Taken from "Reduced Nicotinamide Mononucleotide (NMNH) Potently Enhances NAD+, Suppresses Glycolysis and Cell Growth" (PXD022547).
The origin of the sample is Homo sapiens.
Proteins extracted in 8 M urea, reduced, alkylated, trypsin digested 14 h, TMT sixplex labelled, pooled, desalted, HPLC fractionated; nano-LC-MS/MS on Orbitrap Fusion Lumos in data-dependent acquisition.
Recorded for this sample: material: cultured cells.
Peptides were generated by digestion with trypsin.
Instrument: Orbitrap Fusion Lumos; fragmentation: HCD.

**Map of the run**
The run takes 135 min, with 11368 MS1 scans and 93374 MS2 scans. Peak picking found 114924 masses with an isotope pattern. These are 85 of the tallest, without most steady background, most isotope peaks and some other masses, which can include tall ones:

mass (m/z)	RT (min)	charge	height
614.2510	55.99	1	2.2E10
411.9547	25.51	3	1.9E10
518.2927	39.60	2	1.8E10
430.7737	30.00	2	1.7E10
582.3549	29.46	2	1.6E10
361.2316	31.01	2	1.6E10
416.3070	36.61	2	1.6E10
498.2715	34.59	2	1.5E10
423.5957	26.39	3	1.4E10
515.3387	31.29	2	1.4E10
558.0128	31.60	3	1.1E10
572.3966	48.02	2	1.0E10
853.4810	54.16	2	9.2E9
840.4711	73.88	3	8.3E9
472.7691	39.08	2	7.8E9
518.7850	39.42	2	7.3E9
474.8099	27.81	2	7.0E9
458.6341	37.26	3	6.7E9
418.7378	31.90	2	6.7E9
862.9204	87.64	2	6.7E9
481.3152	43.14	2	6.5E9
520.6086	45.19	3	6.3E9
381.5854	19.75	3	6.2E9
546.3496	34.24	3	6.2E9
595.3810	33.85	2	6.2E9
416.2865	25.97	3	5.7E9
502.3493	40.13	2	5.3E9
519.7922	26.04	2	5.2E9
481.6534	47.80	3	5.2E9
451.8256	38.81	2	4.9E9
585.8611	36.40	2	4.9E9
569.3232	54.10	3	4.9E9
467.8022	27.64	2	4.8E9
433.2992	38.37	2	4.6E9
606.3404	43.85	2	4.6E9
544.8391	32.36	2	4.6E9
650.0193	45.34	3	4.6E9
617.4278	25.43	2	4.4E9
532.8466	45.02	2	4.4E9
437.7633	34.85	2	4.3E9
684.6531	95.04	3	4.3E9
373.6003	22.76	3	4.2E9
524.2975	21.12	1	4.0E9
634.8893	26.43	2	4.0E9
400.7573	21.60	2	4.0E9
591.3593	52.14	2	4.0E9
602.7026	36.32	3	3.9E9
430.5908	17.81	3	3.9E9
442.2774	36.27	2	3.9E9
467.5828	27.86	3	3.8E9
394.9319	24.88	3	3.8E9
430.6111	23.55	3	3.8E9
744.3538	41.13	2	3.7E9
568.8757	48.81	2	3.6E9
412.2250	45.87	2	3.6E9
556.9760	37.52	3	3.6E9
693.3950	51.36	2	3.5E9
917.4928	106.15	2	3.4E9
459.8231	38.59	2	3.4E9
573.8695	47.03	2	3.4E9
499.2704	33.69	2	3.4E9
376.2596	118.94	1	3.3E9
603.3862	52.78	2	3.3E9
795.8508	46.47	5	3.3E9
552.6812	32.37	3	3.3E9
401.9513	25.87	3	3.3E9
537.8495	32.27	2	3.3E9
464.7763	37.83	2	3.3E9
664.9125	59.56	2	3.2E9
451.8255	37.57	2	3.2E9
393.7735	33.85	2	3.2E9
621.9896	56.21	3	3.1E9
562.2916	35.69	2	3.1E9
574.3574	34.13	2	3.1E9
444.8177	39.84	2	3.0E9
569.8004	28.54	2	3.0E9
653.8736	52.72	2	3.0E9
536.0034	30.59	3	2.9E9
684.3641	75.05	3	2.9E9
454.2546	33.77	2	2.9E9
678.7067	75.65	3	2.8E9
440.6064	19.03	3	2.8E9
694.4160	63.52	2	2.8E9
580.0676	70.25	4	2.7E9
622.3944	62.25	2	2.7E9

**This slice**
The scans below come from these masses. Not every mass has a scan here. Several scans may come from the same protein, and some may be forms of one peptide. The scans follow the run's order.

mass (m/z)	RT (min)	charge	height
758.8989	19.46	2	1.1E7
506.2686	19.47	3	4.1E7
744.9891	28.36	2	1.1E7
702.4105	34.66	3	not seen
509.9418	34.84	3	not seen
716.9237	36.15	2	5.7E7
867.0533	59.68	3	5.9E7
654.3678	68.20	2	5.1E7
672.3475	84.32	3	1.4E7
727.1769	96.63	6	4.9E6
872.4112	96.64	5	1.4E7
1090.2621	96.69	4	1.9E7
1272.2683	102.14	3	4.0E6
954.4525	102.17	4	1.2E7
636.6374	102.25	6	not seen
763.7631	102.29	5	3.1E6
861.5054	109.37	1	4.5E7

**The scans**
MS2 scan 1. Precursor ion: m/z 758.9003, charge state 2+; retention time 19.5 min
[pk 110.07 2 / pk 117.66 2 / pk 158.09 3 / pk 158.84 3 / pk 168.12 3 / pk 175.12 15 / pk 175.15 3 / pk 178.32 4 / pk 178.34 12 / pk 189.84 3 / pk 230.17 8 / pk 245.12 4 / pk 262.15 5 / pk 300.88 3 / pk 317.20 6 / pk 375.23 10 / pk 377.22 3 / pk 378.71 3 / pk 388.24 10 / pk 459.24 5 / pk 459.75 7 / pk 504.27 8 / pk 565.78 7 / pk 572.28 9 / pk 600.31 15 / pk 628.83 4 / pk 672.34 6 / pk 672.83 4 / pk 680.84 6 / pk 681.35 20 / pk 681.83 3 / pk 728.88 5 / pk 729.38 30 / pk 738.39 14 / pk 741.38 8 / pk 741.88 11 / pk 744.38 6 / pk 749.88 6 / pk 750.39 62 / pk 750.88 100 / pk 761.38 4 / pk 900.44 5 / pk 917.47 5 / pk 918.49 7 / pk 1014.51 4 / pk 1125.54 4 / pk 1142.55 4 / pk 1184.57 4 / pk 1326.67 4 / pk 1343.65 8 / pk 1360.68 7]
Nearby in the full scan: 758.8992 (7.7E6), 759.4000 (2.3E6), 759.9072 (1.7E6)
Fragment matches: 175.12 (y1); 262.15 (y2); 375.23 (y3); 504.27 (y4); 761.38 (y6); 917.47 (y7); 459.24 (y7++); 317.20 (b1); 388.24 (b2); 600.31 (b4); 378.71 (b5++); 1142.55 (b8); 158.09 (y1-NH3); 245.12 (y2-NH3); 900.44 (y7-NH3); 1014.51 (y8-H2O); 1125.54 (b8-NH3); 749.88 (parent-H2O++); 750.39 (parent-NH3++); 230.17 (tag ion)
Ranking:
  (tmt)-SAPDRQEEISR, probability 99%
Protein: Protein argonaute-4 (AGO4, Q9HCK5) (or a close relative)

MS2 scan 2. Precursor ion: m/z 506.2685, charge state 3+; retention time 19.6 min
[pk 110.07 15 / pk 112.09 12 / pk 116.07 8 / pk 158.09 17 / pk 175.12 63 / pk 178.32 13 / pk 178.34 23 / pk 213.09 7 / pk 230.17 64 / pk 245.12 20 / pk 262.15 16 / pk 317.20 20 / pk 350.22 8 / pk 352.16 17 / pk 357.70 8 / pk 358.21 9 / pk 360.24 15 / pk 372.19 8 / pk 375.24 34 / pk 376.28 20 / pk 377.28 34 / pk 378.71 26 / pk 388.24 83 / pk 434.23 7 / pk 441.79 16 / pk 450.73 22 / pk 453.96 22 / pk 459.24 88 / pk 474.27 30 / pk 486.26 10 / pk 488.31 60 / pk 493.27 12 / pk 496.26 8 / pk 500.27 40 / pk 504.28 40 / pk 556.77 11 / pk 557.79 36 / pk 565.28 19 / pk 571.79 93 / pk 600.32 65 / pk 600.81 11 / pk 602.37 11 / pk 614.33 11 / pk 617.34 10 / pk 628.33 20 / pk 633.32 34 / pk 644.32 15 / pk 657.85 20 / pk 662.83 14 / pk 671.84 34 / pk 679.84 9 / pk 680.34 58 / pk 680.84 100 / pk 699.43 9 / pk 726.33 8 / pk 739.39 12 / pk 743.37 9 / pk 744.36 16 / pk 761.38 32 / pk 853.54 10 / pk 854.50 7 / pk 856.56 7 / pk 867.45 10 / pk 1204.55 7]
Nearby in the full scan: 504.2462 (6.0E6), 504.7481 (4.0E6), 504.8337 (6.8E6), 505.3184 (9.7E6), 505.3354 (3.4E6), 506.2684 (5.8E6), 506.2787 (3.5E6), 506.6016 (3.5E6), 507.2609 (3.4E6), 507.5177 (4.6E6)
The same neutral mass as scan 1, at another charge and at about the same time. Shared peaks include that scan's b4, b5++, y1, y2, y3, y4, y6 and y7++.
Fragment matches: 175.12 (y1); 262.15 (y2); 375.24 (y3); 504.28 (y4); 633.32 (y5); 761.38 (y6); 459.24 (y7++); 565.28 (y9++); 600.81 (y10++); 317.20 (b1); 388.24 (b2); 600.32 (b4); 378.71 (b5++); 571.79 (b8++); 628.33 (b9++); 158.09 (y1-NH3); 245.12 (y2-NH3); 358.21 (y3-NH3); 743.37 (y6-H2O); 744.36 (y6-NH3); 372.19 (y6-H2O++); 450.73 (y7-NH3++); 556.77 (y9-NH3++); 739.39 (b5-NH3); 867.45 (b6-NH3); 434.23 (b6-NH3++); 662.83 (b10-H2O++); 360.24 (a2); 500.27 (parent-H2O+++); 213.09 (internal PD); 112.09 (immonium R-NH3); 230.17 (tag ion)
Ranking:
  (tmt)-SAPDRQEEISR, probability 99%
Protein: Protein argonaute-4 (AGO4, Q9HCK5) (or a close relative)

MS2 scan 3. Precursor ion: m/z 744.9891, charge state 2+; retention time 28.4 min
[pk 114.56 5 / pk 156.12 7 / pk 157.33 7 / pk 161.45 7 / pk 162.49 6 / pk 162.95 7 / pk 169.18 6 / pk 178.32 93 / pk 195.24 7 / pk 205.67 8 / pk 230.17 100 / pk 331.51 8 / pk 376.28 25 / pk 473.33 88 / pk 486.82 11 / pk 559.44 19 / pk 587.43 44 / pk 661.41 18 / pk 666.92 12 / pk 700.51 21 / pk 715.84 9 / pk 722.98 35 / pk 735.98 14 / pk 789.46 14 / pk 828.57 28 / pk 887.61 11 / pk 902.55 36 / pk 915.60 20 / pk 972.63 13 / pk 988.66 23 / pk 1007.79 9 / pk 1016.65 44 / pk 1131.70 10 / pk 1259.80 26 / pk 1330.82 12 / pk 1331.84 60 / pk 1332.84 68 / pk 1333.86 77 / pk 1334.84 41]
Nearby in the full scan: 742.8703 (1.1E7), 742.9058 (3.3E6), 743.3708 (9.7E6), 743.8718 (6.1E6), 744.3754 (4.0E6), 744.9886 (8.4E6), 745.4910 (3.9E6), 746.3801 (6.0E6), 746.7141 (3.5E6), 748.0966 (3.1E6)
Fragment matches: 376.28 (y1); 473.33 (y2); 661.41 (y4); 789.46 (y5); 902.55 (y6); 587.43 (b1); 700.51 (b2); 828.57 (b3); 915.60 (b4); 1016.65 (b5); 559.44 (a1); 887.61 (a4); 988.66 (a5); 735.98 (parent-H2O++); 230.17 (tag ion)
Ranking:
  (tmt)-K(tmt)LQSTPK(tmt), probability 99%
Protein: ATP-dependent RNA helicase DHX29 (DHX29, Q7Z478)

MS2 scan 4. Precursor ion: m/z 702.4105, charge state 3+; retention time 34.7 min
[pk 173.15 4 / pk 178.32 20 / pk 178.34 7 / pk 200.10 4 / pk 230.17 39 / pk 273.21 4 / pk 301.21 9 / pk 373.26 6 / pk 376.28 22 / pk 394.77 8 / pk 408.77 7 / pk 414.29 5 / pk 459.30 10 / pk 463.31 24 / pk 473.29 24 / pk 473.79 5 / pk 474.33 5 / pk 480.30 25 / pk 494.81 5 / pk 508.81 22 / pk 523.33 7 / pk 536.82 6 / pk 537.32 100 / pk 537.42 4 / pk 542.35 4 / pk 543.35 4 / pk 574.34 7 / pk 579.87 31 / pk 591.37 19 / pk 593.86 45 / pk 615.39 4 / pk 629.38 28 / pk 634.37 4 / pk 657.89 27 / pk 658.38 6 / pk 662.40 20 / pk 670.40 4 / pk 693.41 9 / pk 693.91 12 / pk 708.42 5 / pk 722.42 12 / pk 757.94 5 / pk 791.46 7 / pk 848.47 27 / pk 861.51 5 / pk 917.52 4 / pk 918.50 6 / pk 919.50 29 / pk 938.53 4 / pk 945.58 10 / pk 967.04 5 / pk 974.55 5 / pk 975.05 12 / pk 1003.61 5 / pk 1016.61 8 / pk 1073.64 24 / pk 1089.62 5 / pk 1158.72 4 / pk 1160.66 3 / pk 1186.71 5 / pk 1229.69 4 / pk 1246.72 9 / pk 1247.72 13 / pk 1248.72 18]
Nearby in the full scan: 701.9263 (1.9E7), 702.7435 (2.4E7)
Fragment matches: 376.28 (y1); 463.31 (y2); 591.37 (y3); 662.40 (y4); 848.47 (y6); 919.50 (y7); 1089.62 (y9); 301.21 (b1); 373.26 (b3++); 408.77 (b4++); 945.58 (b5); 473.29 (b5++); 1016.61 (b6); 508.81 (b6++); 1073.64 (b7); 537.32 (b7++); 593.86 (b8++); 629.38 (b9++); 657.89 (b10++); 722.42 (b11++); 757.94 (b12++); 574.34 (y3-NH3); 273.21 (a1); 200.10 (internal AQ); 230.17 (tag ion)
Ranking:
  (tmt)-AK(tmt)SAEAGIAGEAQSK(tmt), probability 99%
Protein: ATP-dependent RNA helicase DHX29 (DHX29, Q7Z478)

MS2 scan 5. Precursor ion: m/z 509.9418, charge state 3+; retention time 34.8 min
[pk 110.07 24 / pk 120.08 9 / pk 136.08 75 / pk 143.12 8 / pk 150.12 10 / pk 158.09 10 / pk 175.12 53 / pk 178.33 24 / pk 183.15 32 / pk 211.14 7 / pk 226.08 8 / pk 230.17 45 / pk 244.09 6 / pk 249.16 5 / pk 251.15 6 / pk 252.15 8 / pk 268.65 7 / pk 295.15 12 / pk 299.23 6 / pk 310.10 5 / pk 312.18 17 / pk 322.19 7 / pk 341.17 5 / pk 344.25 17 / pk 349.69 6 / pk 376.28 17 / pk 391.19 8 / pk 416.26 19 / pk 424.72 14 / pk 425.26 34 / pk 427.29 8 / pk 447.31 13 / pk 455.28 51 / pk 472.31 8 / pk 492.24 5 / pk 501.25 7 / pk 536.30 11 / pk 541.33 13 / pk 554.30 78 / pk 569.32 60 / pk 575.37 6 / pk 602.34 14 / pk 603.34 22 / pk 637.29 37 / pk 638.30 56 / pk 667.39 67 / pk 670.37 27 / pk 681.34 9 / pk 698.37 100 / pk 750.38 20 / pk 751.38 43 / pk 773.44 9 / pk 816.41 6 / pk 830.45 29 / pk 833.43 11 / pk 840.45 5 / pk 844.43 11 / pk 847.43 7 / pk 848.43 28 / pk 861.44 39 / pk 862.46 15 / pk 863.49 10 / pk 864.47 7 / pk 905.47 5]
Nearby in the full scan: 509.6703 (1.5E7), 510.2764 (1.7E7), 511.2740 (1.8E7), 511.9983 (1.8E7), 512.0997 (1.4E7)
Fragment matches: 175.12 (y1); 312.18 (y2); 425.26 (y3); 554.30 (y4); 667.39 (y5); 830.45 (y6); 455.28 (b2); 569.32 (b3); 698.37 (b4); 861.44 (b5); 158.09 (y1-NH3); 295.15 (y2-NH3); 536.30 (y4-H2O); 268.65 (y4-H2O++); 681.34 (b4-NH3); 299.23 (a1); 427.29 (a2); 541.33 (a3); 670.37 (a4); 833.43 (a5); 226.08 (internal NE-H2O); 244.09 (internal NE); 251.15 (internal LH); 110.07 (immonium H); 136.08 (immonium Y); 230.17 (tag ion)
Ranking:
  (tmt)-PQNEYIELHR, probability 99%
Protein: Ribosome biogenesis protein NSA2 homolog (NSA2, O95478)

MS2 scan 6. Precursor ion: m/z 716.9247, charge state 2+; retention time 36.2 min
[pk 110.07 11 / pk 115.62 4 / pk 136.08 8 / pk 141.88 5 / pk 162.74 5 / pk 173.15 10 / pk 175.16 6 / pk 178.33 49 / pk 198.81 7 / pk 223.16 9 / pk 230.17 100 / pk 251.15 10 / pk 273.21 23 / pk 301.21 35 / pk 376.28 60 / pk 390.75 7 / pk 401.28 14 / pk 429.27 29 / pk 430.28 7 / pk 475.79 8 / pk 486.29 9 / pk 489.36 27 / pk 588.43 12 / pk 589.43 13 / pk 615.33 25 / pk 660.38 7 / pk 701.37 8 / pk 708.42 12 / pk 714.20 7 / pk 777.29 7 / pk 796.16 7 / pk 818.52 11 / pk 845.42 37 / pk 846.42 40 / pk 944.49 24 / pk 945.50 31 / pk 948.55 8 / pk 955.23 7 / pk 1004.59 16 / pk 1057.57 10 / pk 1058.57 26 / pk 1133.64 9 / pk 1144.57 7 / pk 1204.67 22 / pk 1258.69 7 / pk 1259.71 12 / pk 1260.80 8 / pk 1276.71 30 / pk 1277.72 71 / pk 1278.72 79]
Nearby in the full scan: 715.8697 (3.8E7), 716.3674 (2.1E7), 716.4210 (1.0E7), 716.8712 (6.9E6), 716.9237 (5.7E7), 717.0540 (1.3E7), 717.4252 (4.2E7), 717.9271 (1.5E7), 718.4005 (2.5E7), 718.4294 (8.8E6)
Fragment matches: 376.28 (y1); 489.36 (y2); 588.43 (y3); 818.52 (y5); 1004.59 (y7); 301.21 (b1); 429.27 (b2); 486.29 (b3); 615.33 (b4); 845.42 (b6); 944.49 (b7); 1057.57 (b8); 273.21 (a1); 401.28 (a2); 708.42 (parent-NH3++); 230.17 (tag ion); 846.42 (b6 isotope)
Ranking:
  (tmt)-AQGETEVLK(tmt), probability 99%
Protein: Ribosome biogenesis protein NSA2 homolog (NSA2, O95478)

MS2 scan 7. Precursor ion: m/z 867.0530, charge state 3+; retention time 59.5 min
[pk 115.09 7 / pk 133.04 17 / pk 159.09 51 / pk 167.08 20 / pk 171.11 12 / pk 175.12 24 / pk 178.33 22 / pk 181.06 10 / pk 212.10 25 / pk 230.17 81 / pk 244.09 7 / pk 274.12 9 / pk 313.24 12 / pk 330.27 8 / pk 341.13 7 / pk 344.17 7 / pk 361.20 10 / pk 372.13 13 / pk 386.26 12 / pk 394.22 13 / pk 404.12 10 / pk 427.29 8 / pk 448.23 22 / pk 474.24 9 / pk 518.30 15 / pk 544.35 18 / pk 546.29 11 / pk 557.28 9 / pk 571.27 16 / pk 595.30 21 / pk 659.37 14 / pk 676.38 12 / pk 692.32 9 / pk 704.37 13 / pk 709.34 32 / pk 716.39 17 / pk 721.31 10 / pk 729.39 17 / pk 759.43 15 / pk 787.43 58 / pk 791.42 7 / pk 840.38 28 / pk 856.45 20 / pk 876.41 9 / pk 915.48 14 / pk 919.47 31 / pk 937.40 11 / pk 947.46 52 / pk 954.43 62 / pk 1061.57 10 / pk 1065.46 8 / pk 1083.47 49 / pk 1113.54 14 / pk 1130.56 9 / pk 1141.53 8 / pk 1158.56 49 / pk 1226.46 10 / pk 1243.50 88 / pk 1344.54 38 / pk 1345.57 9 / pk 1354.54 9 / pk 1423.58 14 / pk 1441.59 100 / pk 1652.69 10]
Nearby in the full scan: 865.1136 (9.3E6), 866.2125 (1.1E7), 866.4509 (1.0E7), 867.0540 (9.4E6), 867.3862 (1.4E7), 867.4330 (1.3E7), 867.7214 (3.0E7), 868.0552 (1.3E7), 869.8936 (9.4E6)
Fragment matches: 175.12 (y1); 361.20 (y2); 448.23 (y3); 595.30 (y4); 709.34 (y5); 840.38 (y6); 954.43 (y7); 1083.47 (y8); 1243.50 (y9); 1344.54 (y10); 1441.59 (y11); 721.31 (y11++); 1652.69 (y13); 244.09 (b3); 787.43 (b5); 394.22 (b5++); 947.46 (b6); 474.24 (b6++); 1158.56 (b8); 344.17 (y2-NH3); 692.32 (y5-NH3); 937.40 (y7-NH3); 1065.46 (y8-H2O); 1226.46 (y9-NH3); 1423.58 (y11-H2O); 1141.53 (b8-NH3); 571.27 (b8-NH3++); 759.43 (a5); 919.47 (a6); 1130.56 (a8); 212.10 (internal PN); 274.12 (internal SW); 372.13 (internal C(cam)PN); 404.12 (internal C(cam)EN); 518.30 (internal K(tmt)C(cam)); 544.35 (internal WK(tmt)); 659.37 (internal DWK(tmt)); 704.37 (internal WK(tmt)C(cam)); 716.39 (internal GDWK(tmt)); 729.39 (internal K(tmt)C(cam)PN); 133.04 (immonium C(cam)); 159.09 (immonium W); 230.17 (tag ion)
Ranking:
  AGDWK(tmt)C(cam)PNPTC(cam)ENMNFSWR, probability 99%
Protein: RNA-binding protein FUS (FUS, P35637)

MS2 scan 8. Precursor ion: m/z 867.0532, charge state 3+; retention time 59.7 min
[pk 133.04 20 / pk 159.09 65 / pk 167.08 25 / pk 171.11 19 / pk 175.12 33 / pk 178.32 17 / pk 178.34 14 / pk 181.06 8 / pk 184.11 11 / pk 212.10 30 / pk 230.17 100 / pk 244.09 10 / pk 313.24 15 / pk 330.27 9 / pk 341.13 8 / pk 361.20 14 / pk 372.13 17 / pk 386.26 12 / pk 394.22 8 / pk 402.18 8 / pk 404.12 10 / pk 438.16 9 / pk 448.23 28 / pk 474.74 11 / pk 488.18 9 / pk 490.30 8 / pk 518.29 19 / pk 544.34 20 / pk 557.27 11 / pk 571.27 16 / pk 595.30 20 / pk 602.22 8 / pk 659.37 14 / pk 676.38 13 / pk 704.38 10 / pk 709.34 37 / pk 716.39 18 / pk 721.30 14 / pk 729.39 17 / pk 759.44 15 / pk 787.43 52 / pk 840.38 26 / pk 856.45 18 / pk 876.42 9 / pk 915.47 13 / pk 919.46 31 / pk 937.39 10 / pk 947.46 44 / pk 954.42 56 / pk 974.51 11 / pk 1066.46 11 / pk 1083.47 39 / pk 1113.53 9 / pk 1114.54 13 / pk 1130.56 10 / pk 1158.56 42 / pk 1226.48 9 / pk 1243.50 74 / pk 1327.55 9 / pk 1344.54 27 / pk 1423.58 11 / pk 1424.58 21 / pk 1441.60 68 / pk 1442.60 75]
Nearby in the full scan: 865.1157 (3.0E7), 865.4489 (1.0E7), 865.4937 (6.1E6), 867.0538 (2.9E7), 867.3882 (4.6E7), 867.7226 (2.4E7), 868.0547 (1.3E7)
The same precursor as scan 7 and at about the same time. The peaks in common include that scan's y5, y6, y7, y8, y9, y10, y11 and y11++.
Fragment matches: 175.12 (y1); 361.20 (y2); 448.23 (y3); 595.30 (y4); 709.34 (y5); 840.38 (y6); 954.42 (y7); 1083.47 (y8); 1243.50 (y9); 1344.54 (y10); 1441.60 (y11); 721.30 (y11++); 244.09 (b3); 787.43 (b5); 394.22 (b5++); 947.46 (b6); 1158.56 (b8); 937.39 (y7-NH3); 1226.48 (y9-NH3); 1423.58 (y11-H2O); 1424.58 (y11-NH3); 759.44 (a5); 919.46 (a6); 1130.56 (a8); 184.11 (internal PN-CO); 212.10 (internal PN); 372.13 (internal C(cam)PN); 404.12 (internal C(cam)EN); 488.18 (internal PTC(cam)E); 490.30 (internal K(tmt)C(cam)-CO); 518.29 (internal K(tmt)C(cam)); 544.34 (internal WK(tmt)); 659.37 (internal DWK(tmt)); 716.39 (internal GDWK(tmt)); 729.39 (internal K(tmt)C(cam)PN); 133.04 (immonium C(cam)); 159.09 (immonium W); 230.17 (tag ion); 1442.60 (y11 isotope)
Ranking:
  AGDWK(tmt)C(cam)PNPTC(cam)ENMNFSWR, probability 99%
Protein: RNA-binding protein FUS (FUS, P35637)

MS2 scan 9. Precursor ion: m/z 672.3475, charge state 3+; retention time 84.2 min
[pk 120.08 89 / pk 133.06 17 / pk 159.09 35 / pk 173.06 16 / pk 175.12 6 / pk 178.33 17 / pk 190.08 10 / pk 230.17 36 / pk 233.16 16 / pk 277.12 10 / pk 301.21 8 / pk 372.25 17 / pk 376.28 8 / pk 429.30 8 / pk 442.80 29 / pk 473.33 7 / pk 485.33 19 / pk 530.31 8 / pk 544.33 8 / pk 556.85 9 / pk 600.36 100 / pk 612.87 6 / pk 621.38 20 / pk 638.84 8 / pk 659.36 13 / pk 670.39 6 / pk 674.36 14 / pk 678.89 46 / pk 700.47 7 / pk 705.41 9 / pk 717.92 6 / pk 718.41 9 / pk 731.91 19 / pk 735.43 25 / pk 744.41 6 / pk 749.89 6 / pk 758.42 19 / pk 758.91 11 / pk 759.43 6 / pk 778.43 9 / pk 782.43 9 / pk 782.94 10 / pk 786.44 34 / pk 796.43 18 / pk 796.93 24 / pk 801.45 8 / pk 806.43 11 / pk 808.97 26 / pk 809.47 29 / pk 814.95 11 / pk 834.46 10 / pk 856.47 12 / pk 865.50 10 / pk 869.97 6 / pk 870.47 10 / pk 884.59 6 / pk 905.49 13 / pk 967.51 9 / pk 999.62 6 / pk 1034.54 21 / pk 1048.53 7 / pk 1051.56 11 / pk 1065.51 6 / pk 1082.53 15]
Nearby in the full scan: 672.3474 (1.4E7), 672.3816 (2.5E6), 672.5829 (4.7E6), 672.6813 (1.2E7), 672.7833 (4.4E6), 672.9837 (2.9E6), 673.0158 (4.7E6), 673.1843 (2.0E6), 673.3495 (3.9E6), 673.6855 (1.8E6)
Fragment matches: 133.06 (y1); 190.08 (y2); 277.12 (y3); 967.51 (y7); 1082.53 (y8); 301.21 (b1); 372.25 (b2); 485.33 (b3); 600.36 (b4); 786.44 (b5); 1048.53 (b7); 731.91 (b9++); 796.43 (b10++); 869.97 (b11++); 173.06 (y2-NH3); 1065.51 (y8-NH3); 530.31 (internal DGK(tmt)); 544.33 (internal GK(tmt)E); 659.36 (internal DGK(tmt)E); 120.08 (immonium F); 159.09 (immonium W); 230.17 (tag ion); 796.93 (b10++ isotope); 870.47 (b11++ isotope)
Ranking:
  (tmt)-AAIDWFDGK(tmt)EFSGN, probability 99%
Protein: RNA-binding protein FUS (FUS, P35637)

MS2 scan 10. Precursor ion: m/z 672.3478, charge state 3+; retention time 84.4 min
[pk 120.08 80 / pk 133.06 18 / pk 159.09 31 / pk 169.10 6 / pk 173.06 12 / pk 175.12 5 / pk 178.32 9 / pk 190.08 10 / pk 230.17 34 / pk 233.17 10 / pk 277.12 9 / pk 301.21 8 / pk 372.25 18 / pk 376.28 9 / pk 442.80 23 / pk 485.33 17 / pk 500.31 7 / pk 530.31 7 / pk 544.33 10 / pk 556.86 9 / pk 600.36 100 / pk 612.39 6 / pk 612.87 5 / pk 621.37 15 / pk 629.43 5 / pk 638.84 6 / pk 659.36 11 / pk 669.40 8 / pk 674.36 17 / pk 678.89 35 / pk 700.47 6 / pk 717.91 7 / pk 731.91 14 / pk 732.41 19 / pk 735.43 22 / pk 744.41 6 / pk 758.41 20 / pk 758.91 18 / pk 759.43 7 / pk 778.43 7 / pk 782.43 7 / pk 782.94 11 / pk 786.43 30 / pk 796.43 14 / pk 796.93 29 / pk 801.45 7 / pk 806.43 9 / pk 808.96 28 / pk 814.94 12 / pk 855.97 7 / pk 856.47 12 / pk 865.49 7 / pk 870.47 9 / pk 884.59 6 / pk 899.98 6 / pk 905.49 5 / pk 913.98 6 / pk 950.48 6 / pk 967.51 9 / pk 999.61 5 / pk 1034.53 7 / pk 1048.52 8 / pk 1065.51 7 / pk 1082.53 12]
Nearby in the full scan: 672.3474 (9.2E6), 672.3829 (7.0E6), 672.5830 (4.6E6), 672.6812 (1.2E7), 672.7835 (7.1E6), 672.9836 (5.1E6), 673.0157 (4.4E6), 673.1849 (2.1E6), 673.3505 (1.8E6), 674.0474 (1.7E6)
Same precursor as scan 9 and at about the same time. Recurring here: scan 9's b7, b9++, b10++, y1, y2, y3, y7 and y8.
Fragment matches: 133.06 (y1); 190.08 (y2); 277.12 (y3); 967.51 (y7); 1082.53 (y8); 301.21 (b1); 372.25 (b2); 485.33 (b3); 600.36 (b4); 786.43 (b5); 1048.52 (b7); 731.91 (b9++); 796.43 (b10++); 173.06 (y2-NH3); 950.48 (y7-NH3); 1065.51 (y8-NH3); 530.31 (internal DGK(tmt)); 544.33 (internal GK(tmt)E); 659.36 (internal DGK(tmt)E); 120.08 (immonium F); 159.09 (immonium W); 230.17 (tag ion); 732.41 (b9++ isotope)
Ranking:
  (tmt)-AAIDWFDGK(tmt)EFSGN, probability 99%
Protein: RNA-binding protein FUS (FUS, P35637)

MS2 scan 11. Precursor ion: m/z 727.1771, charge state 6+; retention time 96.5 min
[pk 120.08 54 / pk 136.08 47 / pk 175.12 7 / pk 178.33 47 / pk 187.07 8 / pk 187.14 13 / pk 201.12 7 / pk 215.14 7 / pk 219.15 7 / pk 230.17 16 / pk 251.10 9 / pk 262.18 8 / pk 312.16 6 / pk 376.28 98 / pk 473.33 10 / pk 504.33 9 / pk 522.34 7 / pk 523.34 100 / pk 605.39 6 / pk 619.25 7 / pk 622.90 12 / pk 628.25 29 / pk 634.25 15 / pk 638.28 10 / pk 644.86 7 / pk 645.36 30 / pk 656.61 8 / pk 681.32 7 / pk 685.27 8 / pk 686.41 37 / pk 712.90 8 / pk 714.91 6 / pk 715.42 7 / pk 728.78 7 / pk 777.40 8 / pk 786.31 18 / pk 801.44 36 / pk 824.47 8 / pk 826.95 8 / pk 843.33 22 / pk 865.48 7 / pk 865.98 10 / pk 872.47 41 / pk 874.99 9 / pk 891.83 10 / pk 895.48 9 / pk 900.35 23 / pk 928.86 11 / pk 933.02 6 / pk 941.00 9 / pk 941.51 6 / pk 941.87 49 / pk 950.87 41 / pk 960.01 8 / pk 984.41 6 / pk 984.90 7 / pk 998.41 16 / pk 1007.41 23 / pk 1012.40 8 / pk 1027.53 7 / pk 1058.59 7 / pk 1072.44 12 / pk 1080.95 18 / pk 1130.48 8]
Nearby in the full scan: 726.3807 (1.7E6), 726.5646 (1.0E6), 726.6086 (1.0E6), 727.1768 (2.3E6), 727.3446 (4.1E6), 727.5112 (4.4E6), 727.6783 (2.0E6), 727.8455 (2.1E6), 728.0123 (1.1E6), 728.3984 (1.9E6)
Fragment matches: 376.28 (y1); 523.34 (y2); 262.18 (y2++); 686.41 (y3); 801.44 (y4); 872.47 (y5); 1058.59 (y7); 1012.40 (b9); 628.25 (b11++); 685.27 (b12++); 728.78 (b13++); 786.31 (b14++); 843.33 (b15++); 900.35 (b16++); 950.87 (b17++); 634.25 (b17+++); 1007.41 (b18++); 1080.95 (b19++); 1130.48 (b20++); 619.25 (b11-H2O++); 891.83 (b16-NH3++); 941.87 (b17-H2O++); 998.41 (b18-H2O++); 1072.44 (b19-NH3++); 984.41 (a9); 187.07 (internal GE); 187.14 (internal TI-CO); 201.12 (internal VT); 215.14 (internal TI); 120.08 (immonium F); 136.08 (immonium Y); 230.17 (tag ion)
Ranking:
  DQGSRHDSEQDNSDNNTIFVQGLGENVTIESVADYFK(tmt), probability 99%
Protein: RNA-binding protein FUS (FUS, P35637)

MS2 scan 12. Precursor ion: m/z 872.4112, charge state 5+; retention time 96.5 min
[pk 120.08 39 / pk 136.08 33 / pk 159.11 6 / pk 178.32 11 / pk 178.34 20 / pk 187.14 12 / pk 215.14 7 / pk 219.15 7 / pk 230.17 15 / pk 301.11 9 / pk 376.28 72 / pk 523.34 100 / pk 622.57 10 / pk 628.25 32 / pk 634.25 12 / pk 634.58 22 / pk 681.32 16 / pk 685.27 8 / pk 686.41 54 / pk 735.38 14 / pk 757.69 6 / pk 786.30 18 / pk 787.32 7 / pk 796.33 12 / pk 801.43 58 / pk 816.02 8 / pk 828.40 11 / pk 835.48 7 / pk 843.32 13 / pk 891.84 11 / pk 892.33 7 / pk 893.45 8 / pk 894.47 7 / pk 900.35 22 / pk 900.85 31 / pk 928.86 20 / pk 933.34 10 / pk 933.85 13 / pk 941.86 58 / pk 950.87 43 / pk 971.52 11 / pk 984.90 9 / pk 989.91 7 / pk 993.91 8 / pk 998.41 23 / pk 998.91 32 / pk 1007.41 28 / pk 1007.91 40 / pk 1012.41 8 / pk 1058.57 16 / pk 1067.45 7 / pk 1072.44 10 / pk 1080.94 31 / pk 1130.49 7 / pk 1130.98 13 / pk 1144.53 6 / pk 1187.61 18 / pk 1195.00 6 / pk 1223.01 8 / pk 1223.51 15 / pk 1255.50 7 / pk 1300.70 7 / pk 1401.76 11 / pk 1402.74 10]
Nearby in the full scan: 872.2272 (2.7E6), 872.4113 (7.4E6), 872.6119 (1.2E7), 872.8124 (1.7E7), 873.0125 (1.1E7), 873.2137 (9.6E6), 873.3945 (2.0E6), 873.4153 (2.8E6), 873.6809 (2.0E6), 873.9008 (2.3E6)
Same neutral mass as scan 11, in a different charge state and at about the same time. The peaks in common include that scan's b17+++, b18++, b19++, y1, y2, y3, y4 and y7.
Fragment matches: 376.28 (y1); 523.34 (y2); 686.41 (y3); 801.43 (y4); 1058.57 (y7); 1187.61 (y8); 1300.70 (y9); 1401.76 (y10); 301.11 (b3); 796.33 (b7); 1012.41 (b9); 1255.50 (b11); 628.25 (b11++); 685.27 (b12++); 786.30 (b14++); 843.32 (b15++); 900.35 (b16++); 950.87 (b17++); 634.25 (b17+++); 1007.41 (b18++); 1080.94 (b19++); 1223.01 (b22++); 891.84 (b16-NH3++); 941.86 (b17-H2O++); 998.41 (b18-H2O++); 1072.44 (b19-NH3++); 187.14 (internal TI-CO); 215.14 (internal TI); 120.08 (immonium F); 136.08 (immonium Y); 230.17 (tag ion); 634.58 (b17+++ isotope); 900.85 (b16++ isotope); 998.91 (b18-H2O++ isotope); 1007.91 (b18++ isotope); 1223.51 (b22++ isotope)
Ranking:
  DQGSRHDSEQDNSDNNTIFVQGLGENVTIESVADYFK(tmt), probability 99%
Protein: RNA-binding protein FUS (FUS, P35637)

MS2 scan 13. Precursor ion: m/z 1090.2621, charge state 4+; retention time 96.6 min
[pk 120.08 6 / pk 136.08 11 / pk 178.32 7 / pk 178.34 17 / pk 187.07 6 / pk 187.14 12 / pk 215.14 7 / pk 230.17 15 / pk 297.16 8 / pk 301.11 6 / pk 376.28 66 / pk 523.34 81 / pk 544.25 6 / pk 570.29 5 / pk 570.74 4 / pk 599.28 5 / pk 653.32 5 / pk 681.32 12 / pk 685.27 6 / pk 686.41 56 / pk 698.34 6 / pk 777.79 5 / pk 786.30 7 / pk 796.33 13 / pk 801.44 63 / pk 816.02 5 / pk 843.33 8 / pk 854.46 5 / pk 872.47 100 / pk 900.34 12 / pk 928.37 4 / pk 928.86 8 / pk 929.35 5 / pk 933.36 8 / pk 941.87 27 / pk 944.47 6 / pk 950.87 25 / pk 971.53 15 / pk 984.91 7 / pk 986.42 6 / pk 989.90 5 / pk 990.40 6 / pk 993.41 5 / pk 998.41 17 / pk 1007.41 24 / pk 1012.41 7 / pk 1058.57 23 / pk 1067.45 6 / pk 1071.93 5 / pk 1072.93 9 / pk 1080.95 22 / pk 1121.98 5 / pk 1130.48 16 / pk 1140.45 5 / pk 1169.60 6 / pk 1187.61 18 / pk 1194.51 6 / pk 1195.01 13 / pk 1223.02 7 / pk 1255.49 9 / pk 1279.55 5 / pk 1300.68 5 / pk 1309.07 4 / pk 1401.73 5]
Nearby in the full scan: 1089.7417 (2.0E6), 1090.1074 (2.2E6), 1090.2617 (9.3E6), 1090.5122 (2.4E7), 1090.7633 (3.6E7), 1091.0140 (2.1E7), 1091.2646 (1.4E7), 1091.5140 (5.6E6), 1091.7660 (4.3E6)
The same neutral mass as scan 12, in a different charge state and at about the same time. The peaks in common include scan 12's b22++, y1, y2, y3, y4, y7, y8 and y10.
Fragment matches: 376.28 (y1); 523.34 (y2); 686.41 (y3); 801.44 (y4); 872.47 (y5); 971.53 (y6); 1058.57 (y7); 1187.61 (y8); 1401.73 (y10); 301.11 (b3); 544.25 (b5); 796.33 (b7); 1012.41 (b9); 570.74 (b10++); 1255.49 (b11); 685.27 (b12++); 786.30 (b14++); 843.33 (b15++); 900.34 (b16++); 950.87 (b17++); 1007.41 (b18++); 1080.95 (b19++); 1130.48 (b20++); 1194.51 (b21++); 1223.02 (b22++); 1279.55 (b23++); 854.46 (y5-H2O); 1169.60 (y8-H2O); 777.79 (b14-NH3++); 941.87 (b17-H2O++); 998.41 (b18-H2O++); 1071.93 (b19-H2O++); 187.07 (internal GE); 187.14 (internal TI-CO); 215.14 (internal TI); 120.08 (immonium F); 136.08 (immonium Y); 230.17 (tag ion); 1195.01 (b21++ isotope)
Ranking:
  DQGSRHDSEQDNSDNNTIFVQGLGENVTIESVADYFK(tmt), probability 99%
Protein: RNA-binding protein FUS (FUS, P35637)

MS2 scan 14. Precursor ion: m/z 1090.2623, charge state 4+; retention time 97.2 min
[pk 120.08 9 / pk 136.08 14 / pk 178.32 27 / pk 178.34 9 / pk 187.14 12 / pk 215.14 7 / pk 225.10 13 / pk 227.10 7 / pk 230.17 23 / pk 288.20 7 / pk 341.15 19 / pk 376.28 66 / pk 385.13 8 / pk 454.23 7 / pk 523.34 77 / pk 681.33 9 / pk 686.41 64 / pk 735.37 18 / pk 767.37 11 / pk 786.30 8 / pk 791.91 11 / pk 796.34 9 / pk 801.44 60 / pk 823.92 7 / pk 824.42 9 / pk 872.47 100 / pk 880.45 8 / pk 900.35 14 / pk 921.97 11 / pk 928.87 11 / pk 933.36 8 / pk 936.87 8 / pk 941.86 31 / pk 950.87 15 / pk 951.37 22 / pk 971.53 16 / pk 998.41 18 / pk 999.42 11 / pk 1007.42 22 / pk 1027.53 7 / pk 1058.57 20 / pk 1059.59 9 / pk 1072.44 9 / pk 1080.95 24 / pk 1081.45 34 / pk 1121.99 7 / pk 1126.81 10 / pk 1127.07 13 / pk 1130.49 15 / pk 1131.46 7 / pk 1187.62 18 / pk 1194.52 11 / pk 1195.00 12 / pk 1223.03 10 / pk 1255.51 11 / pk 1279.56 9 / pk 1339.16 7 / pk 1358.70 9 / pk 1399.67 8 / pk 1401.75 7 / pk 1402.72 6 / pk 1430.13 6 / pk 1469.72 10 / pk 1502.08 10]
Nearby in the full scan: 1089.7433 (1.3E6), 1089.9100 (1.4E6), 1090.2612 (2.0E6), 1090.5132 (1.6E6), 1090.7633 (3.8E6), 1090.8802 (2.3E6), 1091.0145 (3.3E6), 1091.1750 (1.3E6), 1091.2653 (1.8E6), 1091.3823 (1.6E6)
Same neutral mass as scan 12, at another charge. Recurring here: scan 12's b22++, y1, y2, y3, y4, y7, y8 and y10.
Fragment matches: 376.28 (y1); 523.34 (y2); 686.41 (y3); 801.44 (y4); 872.47 (y5); 971.53 (y6); 1058.57 (y7); 1187.62 (y8); 1401.75 (y10); 796.34 (b7); 1255.51 (b11); 786.30 (b14++); 900.35 (b16++); 950.87 (b17++); 1007.42 (b18++); 1080.95 (b19++); 1130.49 (b20++); 1194.52 (b21++); 1223.03 (b22++); 1279.56 (b23++); 941.86 (b17-H2O++); 998.41 (b18-H2O++); 1072.44 (b19-NH3++); 187.14 (internal TI-CO); 215.14 (internal TI); 120.08 (immonium F); 136.08 (immonium Y); 230.17 (tag ion); 951.37 (b17++ isotope); 1081.45 (b19++ isotope)
Ranking:
  DQGSRHDSEQDNSDNNTIFVQGLGENVTIESVADYFK(tmt), probability 99%
Protein: RNA-binding protein FUS (FUS, P35637)

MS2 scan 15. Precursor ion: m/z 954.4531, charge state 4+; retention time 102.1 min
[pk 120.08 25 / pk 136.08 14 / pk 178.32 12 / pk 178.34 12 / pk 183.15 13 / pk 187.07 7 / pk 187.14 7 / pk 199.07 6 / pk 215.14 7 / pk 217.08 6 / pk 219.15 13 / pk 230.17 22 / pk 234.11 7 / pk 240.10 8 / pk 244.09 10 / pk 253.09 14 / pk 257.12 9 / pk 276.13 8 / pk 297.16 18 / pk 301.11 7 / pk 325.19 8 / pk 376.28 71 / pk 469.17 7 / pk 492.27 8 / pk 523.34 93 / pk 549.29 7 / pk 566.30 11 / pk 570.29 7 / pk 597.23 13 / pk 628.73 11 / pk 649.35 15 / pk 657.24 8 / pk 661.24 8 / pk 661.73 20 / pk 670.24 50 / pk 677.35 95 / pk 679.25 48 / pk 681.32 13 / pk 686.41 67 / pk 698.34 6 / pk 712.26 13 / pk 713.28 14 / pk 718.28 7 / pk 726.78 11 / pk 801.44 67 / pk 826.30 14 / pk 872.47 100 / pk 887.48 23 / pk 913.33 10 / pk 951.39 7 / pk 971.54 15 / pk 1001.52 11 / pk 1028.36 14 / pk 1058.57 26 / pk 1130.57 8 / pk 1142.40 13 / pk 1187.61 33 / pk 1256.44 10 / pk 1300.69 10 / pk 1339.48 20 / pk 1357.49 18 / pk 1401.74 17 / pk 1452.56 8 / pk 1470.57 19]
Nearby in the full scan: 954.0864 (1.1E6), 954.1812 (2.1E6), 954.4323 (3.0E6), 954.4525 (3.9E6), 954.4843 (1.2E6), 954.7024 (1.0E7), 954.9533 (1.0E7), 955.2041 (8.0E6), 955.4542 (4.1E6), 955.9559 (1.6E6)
Against scan 11, the neutral mass is about 543.24 Da lighter. The peaks in common include scan 11's y1, y2, y3, y4, y5 and y7. Shifted by that mass, divided by the ion's charge: that scan's b9 to 469.17 (b4 here), b16++ to 628.73 (b11++ here), b17++ to 679.25 (b12++ here).
Fragment matches: 376.28 (y1); 523.34 (y2); 686.41 (y3); 801.44 (y4); 872.47 (y5); 971.54 (y6); 1058.57 (y7); 1187.61 (y8); 1300.69 (y9); 1401.74 (y10); 253.09 (b2); 469.17 (b4); 597.23 (b5); 712.26 (b6); 826.30 (b7); 913.33 (b8); 1028.36 (b9); 1142.40 (b10); 1256.44 (b11); 628.73 (b11++); 1357.49 (b12); 679.25 (b12++); 1470.57 (b13); 951.39 (b17++); 1339.48 (b12-H2O); 670.24 (b12-H2O++); 1452.56 (b13-H2O); 726.78 (b13-H2O++); 187.07 (internal GE); 187.14 (internal TI-CO); 199.07 (internal SE-H2O); 215.14 (internal TI); 217.08 (internal SE); 244.09 (internal QD); 301.11 (internal GEN); 120.08 (immonium F); 136.08 (immonium Y); 230.17 (tag ion)
Ranking:
  HDSEQDNSDNNTIFVQGLGENVTIESVADYFK(tmt), probability 99%
Protein: RNA-binding protein FUS (FUS, P35637)

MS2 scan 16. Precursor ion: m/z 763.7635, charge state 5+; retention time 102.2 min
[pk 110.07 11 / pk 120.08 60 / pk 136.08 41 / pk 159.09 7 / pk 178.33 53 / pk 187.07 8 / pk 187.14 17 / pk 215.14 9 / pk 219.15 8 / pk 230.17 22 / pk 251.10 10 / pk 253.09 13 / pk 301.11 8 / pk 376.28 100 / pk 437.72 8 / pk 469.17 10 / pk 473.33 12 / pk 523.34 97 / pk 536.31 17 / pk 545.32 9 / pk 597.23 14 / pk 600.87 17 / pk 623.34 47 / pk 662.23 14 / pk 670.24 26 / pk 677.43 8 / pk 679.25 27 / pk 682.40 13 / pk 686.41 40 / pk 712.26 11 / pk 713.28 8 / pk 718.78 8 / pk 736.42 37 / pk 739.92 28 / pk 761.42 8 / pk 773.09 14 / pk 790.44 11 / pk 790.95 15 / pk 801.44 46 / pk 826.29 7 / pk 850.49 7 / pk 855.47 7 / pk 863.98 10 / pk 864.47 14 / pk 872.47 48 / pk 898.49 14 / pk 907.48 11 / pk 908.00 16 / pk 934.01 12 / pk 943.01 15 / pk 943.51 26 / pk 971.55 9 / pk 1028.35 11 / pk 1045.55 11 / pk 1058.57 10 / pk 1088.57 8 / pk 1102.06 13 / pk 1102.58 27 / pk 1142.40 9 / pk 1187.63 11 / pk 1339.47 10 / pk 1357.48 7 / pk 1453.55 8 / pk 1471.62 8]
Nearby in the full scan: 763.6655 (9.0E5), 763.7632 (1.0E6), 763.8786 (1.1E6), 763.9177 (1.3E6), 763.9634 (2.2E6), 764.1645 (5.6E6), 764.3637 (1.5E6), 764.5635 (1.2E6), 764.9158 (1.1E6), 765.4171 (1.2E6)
The same neutral mass as scan 15, in a different charge state and at about the same time. The peaks in common include that scan's y1, y2, y3, y4, y5, y6, y7 and y8.
Fragment matches: 376.28 (y1); 523.34 (y2); 686.41 (y3); 801.44 (y4); 872.47 (y5); 971.55 (y6); 1058.57 (y7); 1187.63 (y8); 253.09 (b2); 469.17 (b4); 597.23 (b5); 712.26 (b6); 826.29 (b7); 1028.35 (b9); 1142.40 (b10); 1357.48 (b12); 679.25 (b12++); 1339.47 (b12-H2O); 670.24 (b12-H2O++); 1453.55 (b13-NH3); 187.07 (internal GE); 187.14 (internal TI-CO); 215.14 (internal TI); 301.11 (internal GEN); 110.07 (immonium H); 120.08 (immonium F); 136.08 (immonium Y); 230.17 (tag ion)
Ranking:
  HDSEQDNSDNNTIFVQGLGENVTIESVADYFK(tmt), probability 99%
Protein: RNA-binding protein FUS (FUS, P35637)

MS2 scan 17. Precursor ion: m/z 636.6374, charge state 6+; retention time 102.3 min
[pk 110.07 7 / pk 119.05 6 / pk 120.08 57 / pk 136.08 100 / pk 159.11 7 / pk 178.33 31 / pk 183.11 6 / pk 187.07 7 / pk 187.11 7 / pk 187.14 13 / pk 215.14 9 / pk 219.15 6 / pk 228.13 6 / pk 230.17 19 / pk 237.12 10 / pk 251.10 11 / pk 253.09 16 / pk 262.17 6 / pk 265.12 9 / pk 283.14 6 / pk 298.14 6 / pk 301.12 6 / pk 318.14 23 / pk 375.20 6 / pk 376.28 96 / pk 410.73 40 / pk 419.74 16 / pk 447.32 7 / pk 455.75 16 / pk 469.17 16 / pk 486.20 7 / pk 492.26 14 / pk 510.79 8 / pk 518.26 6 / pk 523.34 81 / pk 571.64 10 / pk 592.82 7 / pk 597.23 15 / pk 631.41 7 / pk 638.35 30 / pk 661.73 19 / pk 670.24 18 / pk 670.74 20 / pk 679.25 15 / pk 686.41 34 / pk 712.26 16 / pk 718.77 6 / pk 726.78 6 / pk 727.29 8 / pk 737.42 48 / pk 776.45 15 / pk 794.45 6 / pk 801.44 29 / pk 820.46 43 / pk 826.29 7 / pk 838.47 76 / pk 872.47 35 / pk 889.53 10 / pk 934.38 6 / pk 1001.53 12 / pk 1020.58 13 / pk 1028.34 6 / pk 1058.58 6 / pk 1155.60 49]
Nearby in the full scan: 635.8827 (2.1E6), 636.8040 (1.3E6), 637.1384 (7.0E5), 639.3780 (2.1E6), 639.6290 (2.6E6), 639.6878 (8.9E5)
The same neutral mass as scan 16, in a different charge state and at about the same time. Recurring here: that scan's b7, b12++, y1, y2, y3, y4, y5 and y7.
Fragment matches: 376.28 (y1); 523.34 (y2); 262.17 (y2++); 686.41 (y3); 801.44 (y4); 872.47 (y5); 1058.58 (y7); 253.09 (b2); 469.17 (b4); 597.23 (b5); 712.26 (b6); 826.29 (b7); 679.25 (b12++); 670.24 (b12-H2O++); 670.74 (b12-NH3++); 726.78 (b13-H2O++); 727.29 (b13-NH3++); 159.11 (internal SV-CO); 187.07 (internal GE); 187.11 (internal SV); 187.14 (internal TI-CO); 215.14 (internal TI); 228.13 (internal VQ); 301.12 (internal GEN); 375.20 (internal FVQ); 110.07 (immonium H); 120.08 (immonium F); 136.08 (immonium Y); 230.17 (tag ion)
Ranking:
  HDSEQDNSDNNTIFVQGLGENVTIESVADYFK(tmt), probability 90%
Protein: RNA-binding protein FUS (FUS, P35637)

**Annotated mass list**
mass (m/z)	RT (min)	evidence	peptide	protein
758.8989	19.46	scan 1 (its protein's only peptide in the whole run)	(tmt)-SAPDRQEEISR	AGO4 (or a close relative) (rests on one peptide)
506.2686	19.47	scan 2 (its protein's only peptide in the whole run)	(tmt)-SAPDRQEEISR	AGO4 (or a close relative) (rests on one peptide)
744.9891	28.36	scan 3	(tmt)-K(tmt)LQSTPK(tmt)	DHX29
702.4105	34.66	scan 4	(tmt)-AK(tmt)SAEAGIAGEAQSK(tmt)	DHX29
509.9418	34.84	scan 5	(tmt)-PQNEYIELHR	NSA2
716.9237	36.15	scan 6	(tmt)-AQGETEVLK(tmt)	NSA2
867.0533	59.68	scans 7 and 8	AGDWK(tmt)C(cam)PNPTC(cam)ENMNFSWR	FUS
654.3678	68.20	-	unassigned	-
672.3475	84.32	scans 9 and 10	(tmt)-AAIDWFDGK(tmt)EFSGN	FUS
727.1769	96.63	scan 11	DQGSRHDSEQDNSDNNTIFVQGLGENVTIESVADYFK(tmt)	FUS
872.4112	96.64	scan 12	DQGSRHDSEQDNSDNNTIFVQGLGENVTIESVADYFK(tmt)	FUS
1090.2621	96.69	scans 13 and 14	DQGSRHDSEQDNSDNNTIFVQGLGENVTIESVADYFK(tmt)	FUS
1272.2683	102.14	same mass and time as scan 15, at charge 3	HDSEQDNSDNNTIFVQGLGENVTIESVADYFK(tmt)	FUS
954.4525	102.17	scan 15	HDSEQDNSDNNTIFVQGLGENVTIESVADYFK(tmt)	FUS
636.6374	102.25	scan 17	HDSEQDNSDNNTIFVQGLGENVTIESVADYFK(tmt)	FUS
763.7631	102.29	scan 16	HDSEQDNSDNNTIFVQGLGENVTIESVADYFK(tmt)	FUS
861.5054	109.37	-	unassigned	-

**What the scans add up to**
- Scans 3 and 4: 2 peptides of ATP-dependent RNA helicase DHX29 (DHX29, Q7Z478). These scans cover residues 25-39 and 555-561 of its 1369 residues.
- Scans 5 and 6: 2 peptides of Ribosome biogenesis protein NSA2 homolog (NSA2, O95478). These scans cover residues 2-11 and 126-134 of its 260 residues.
- Scans 7, 8, 9, 10, 11, 12, 13, 14, 15, 16 and 17: 4 peptides of RNA-binding protein FUS (FUS, P35637). These scans cover residues 270-306, 349-362 and 423-441 of its 526 residues.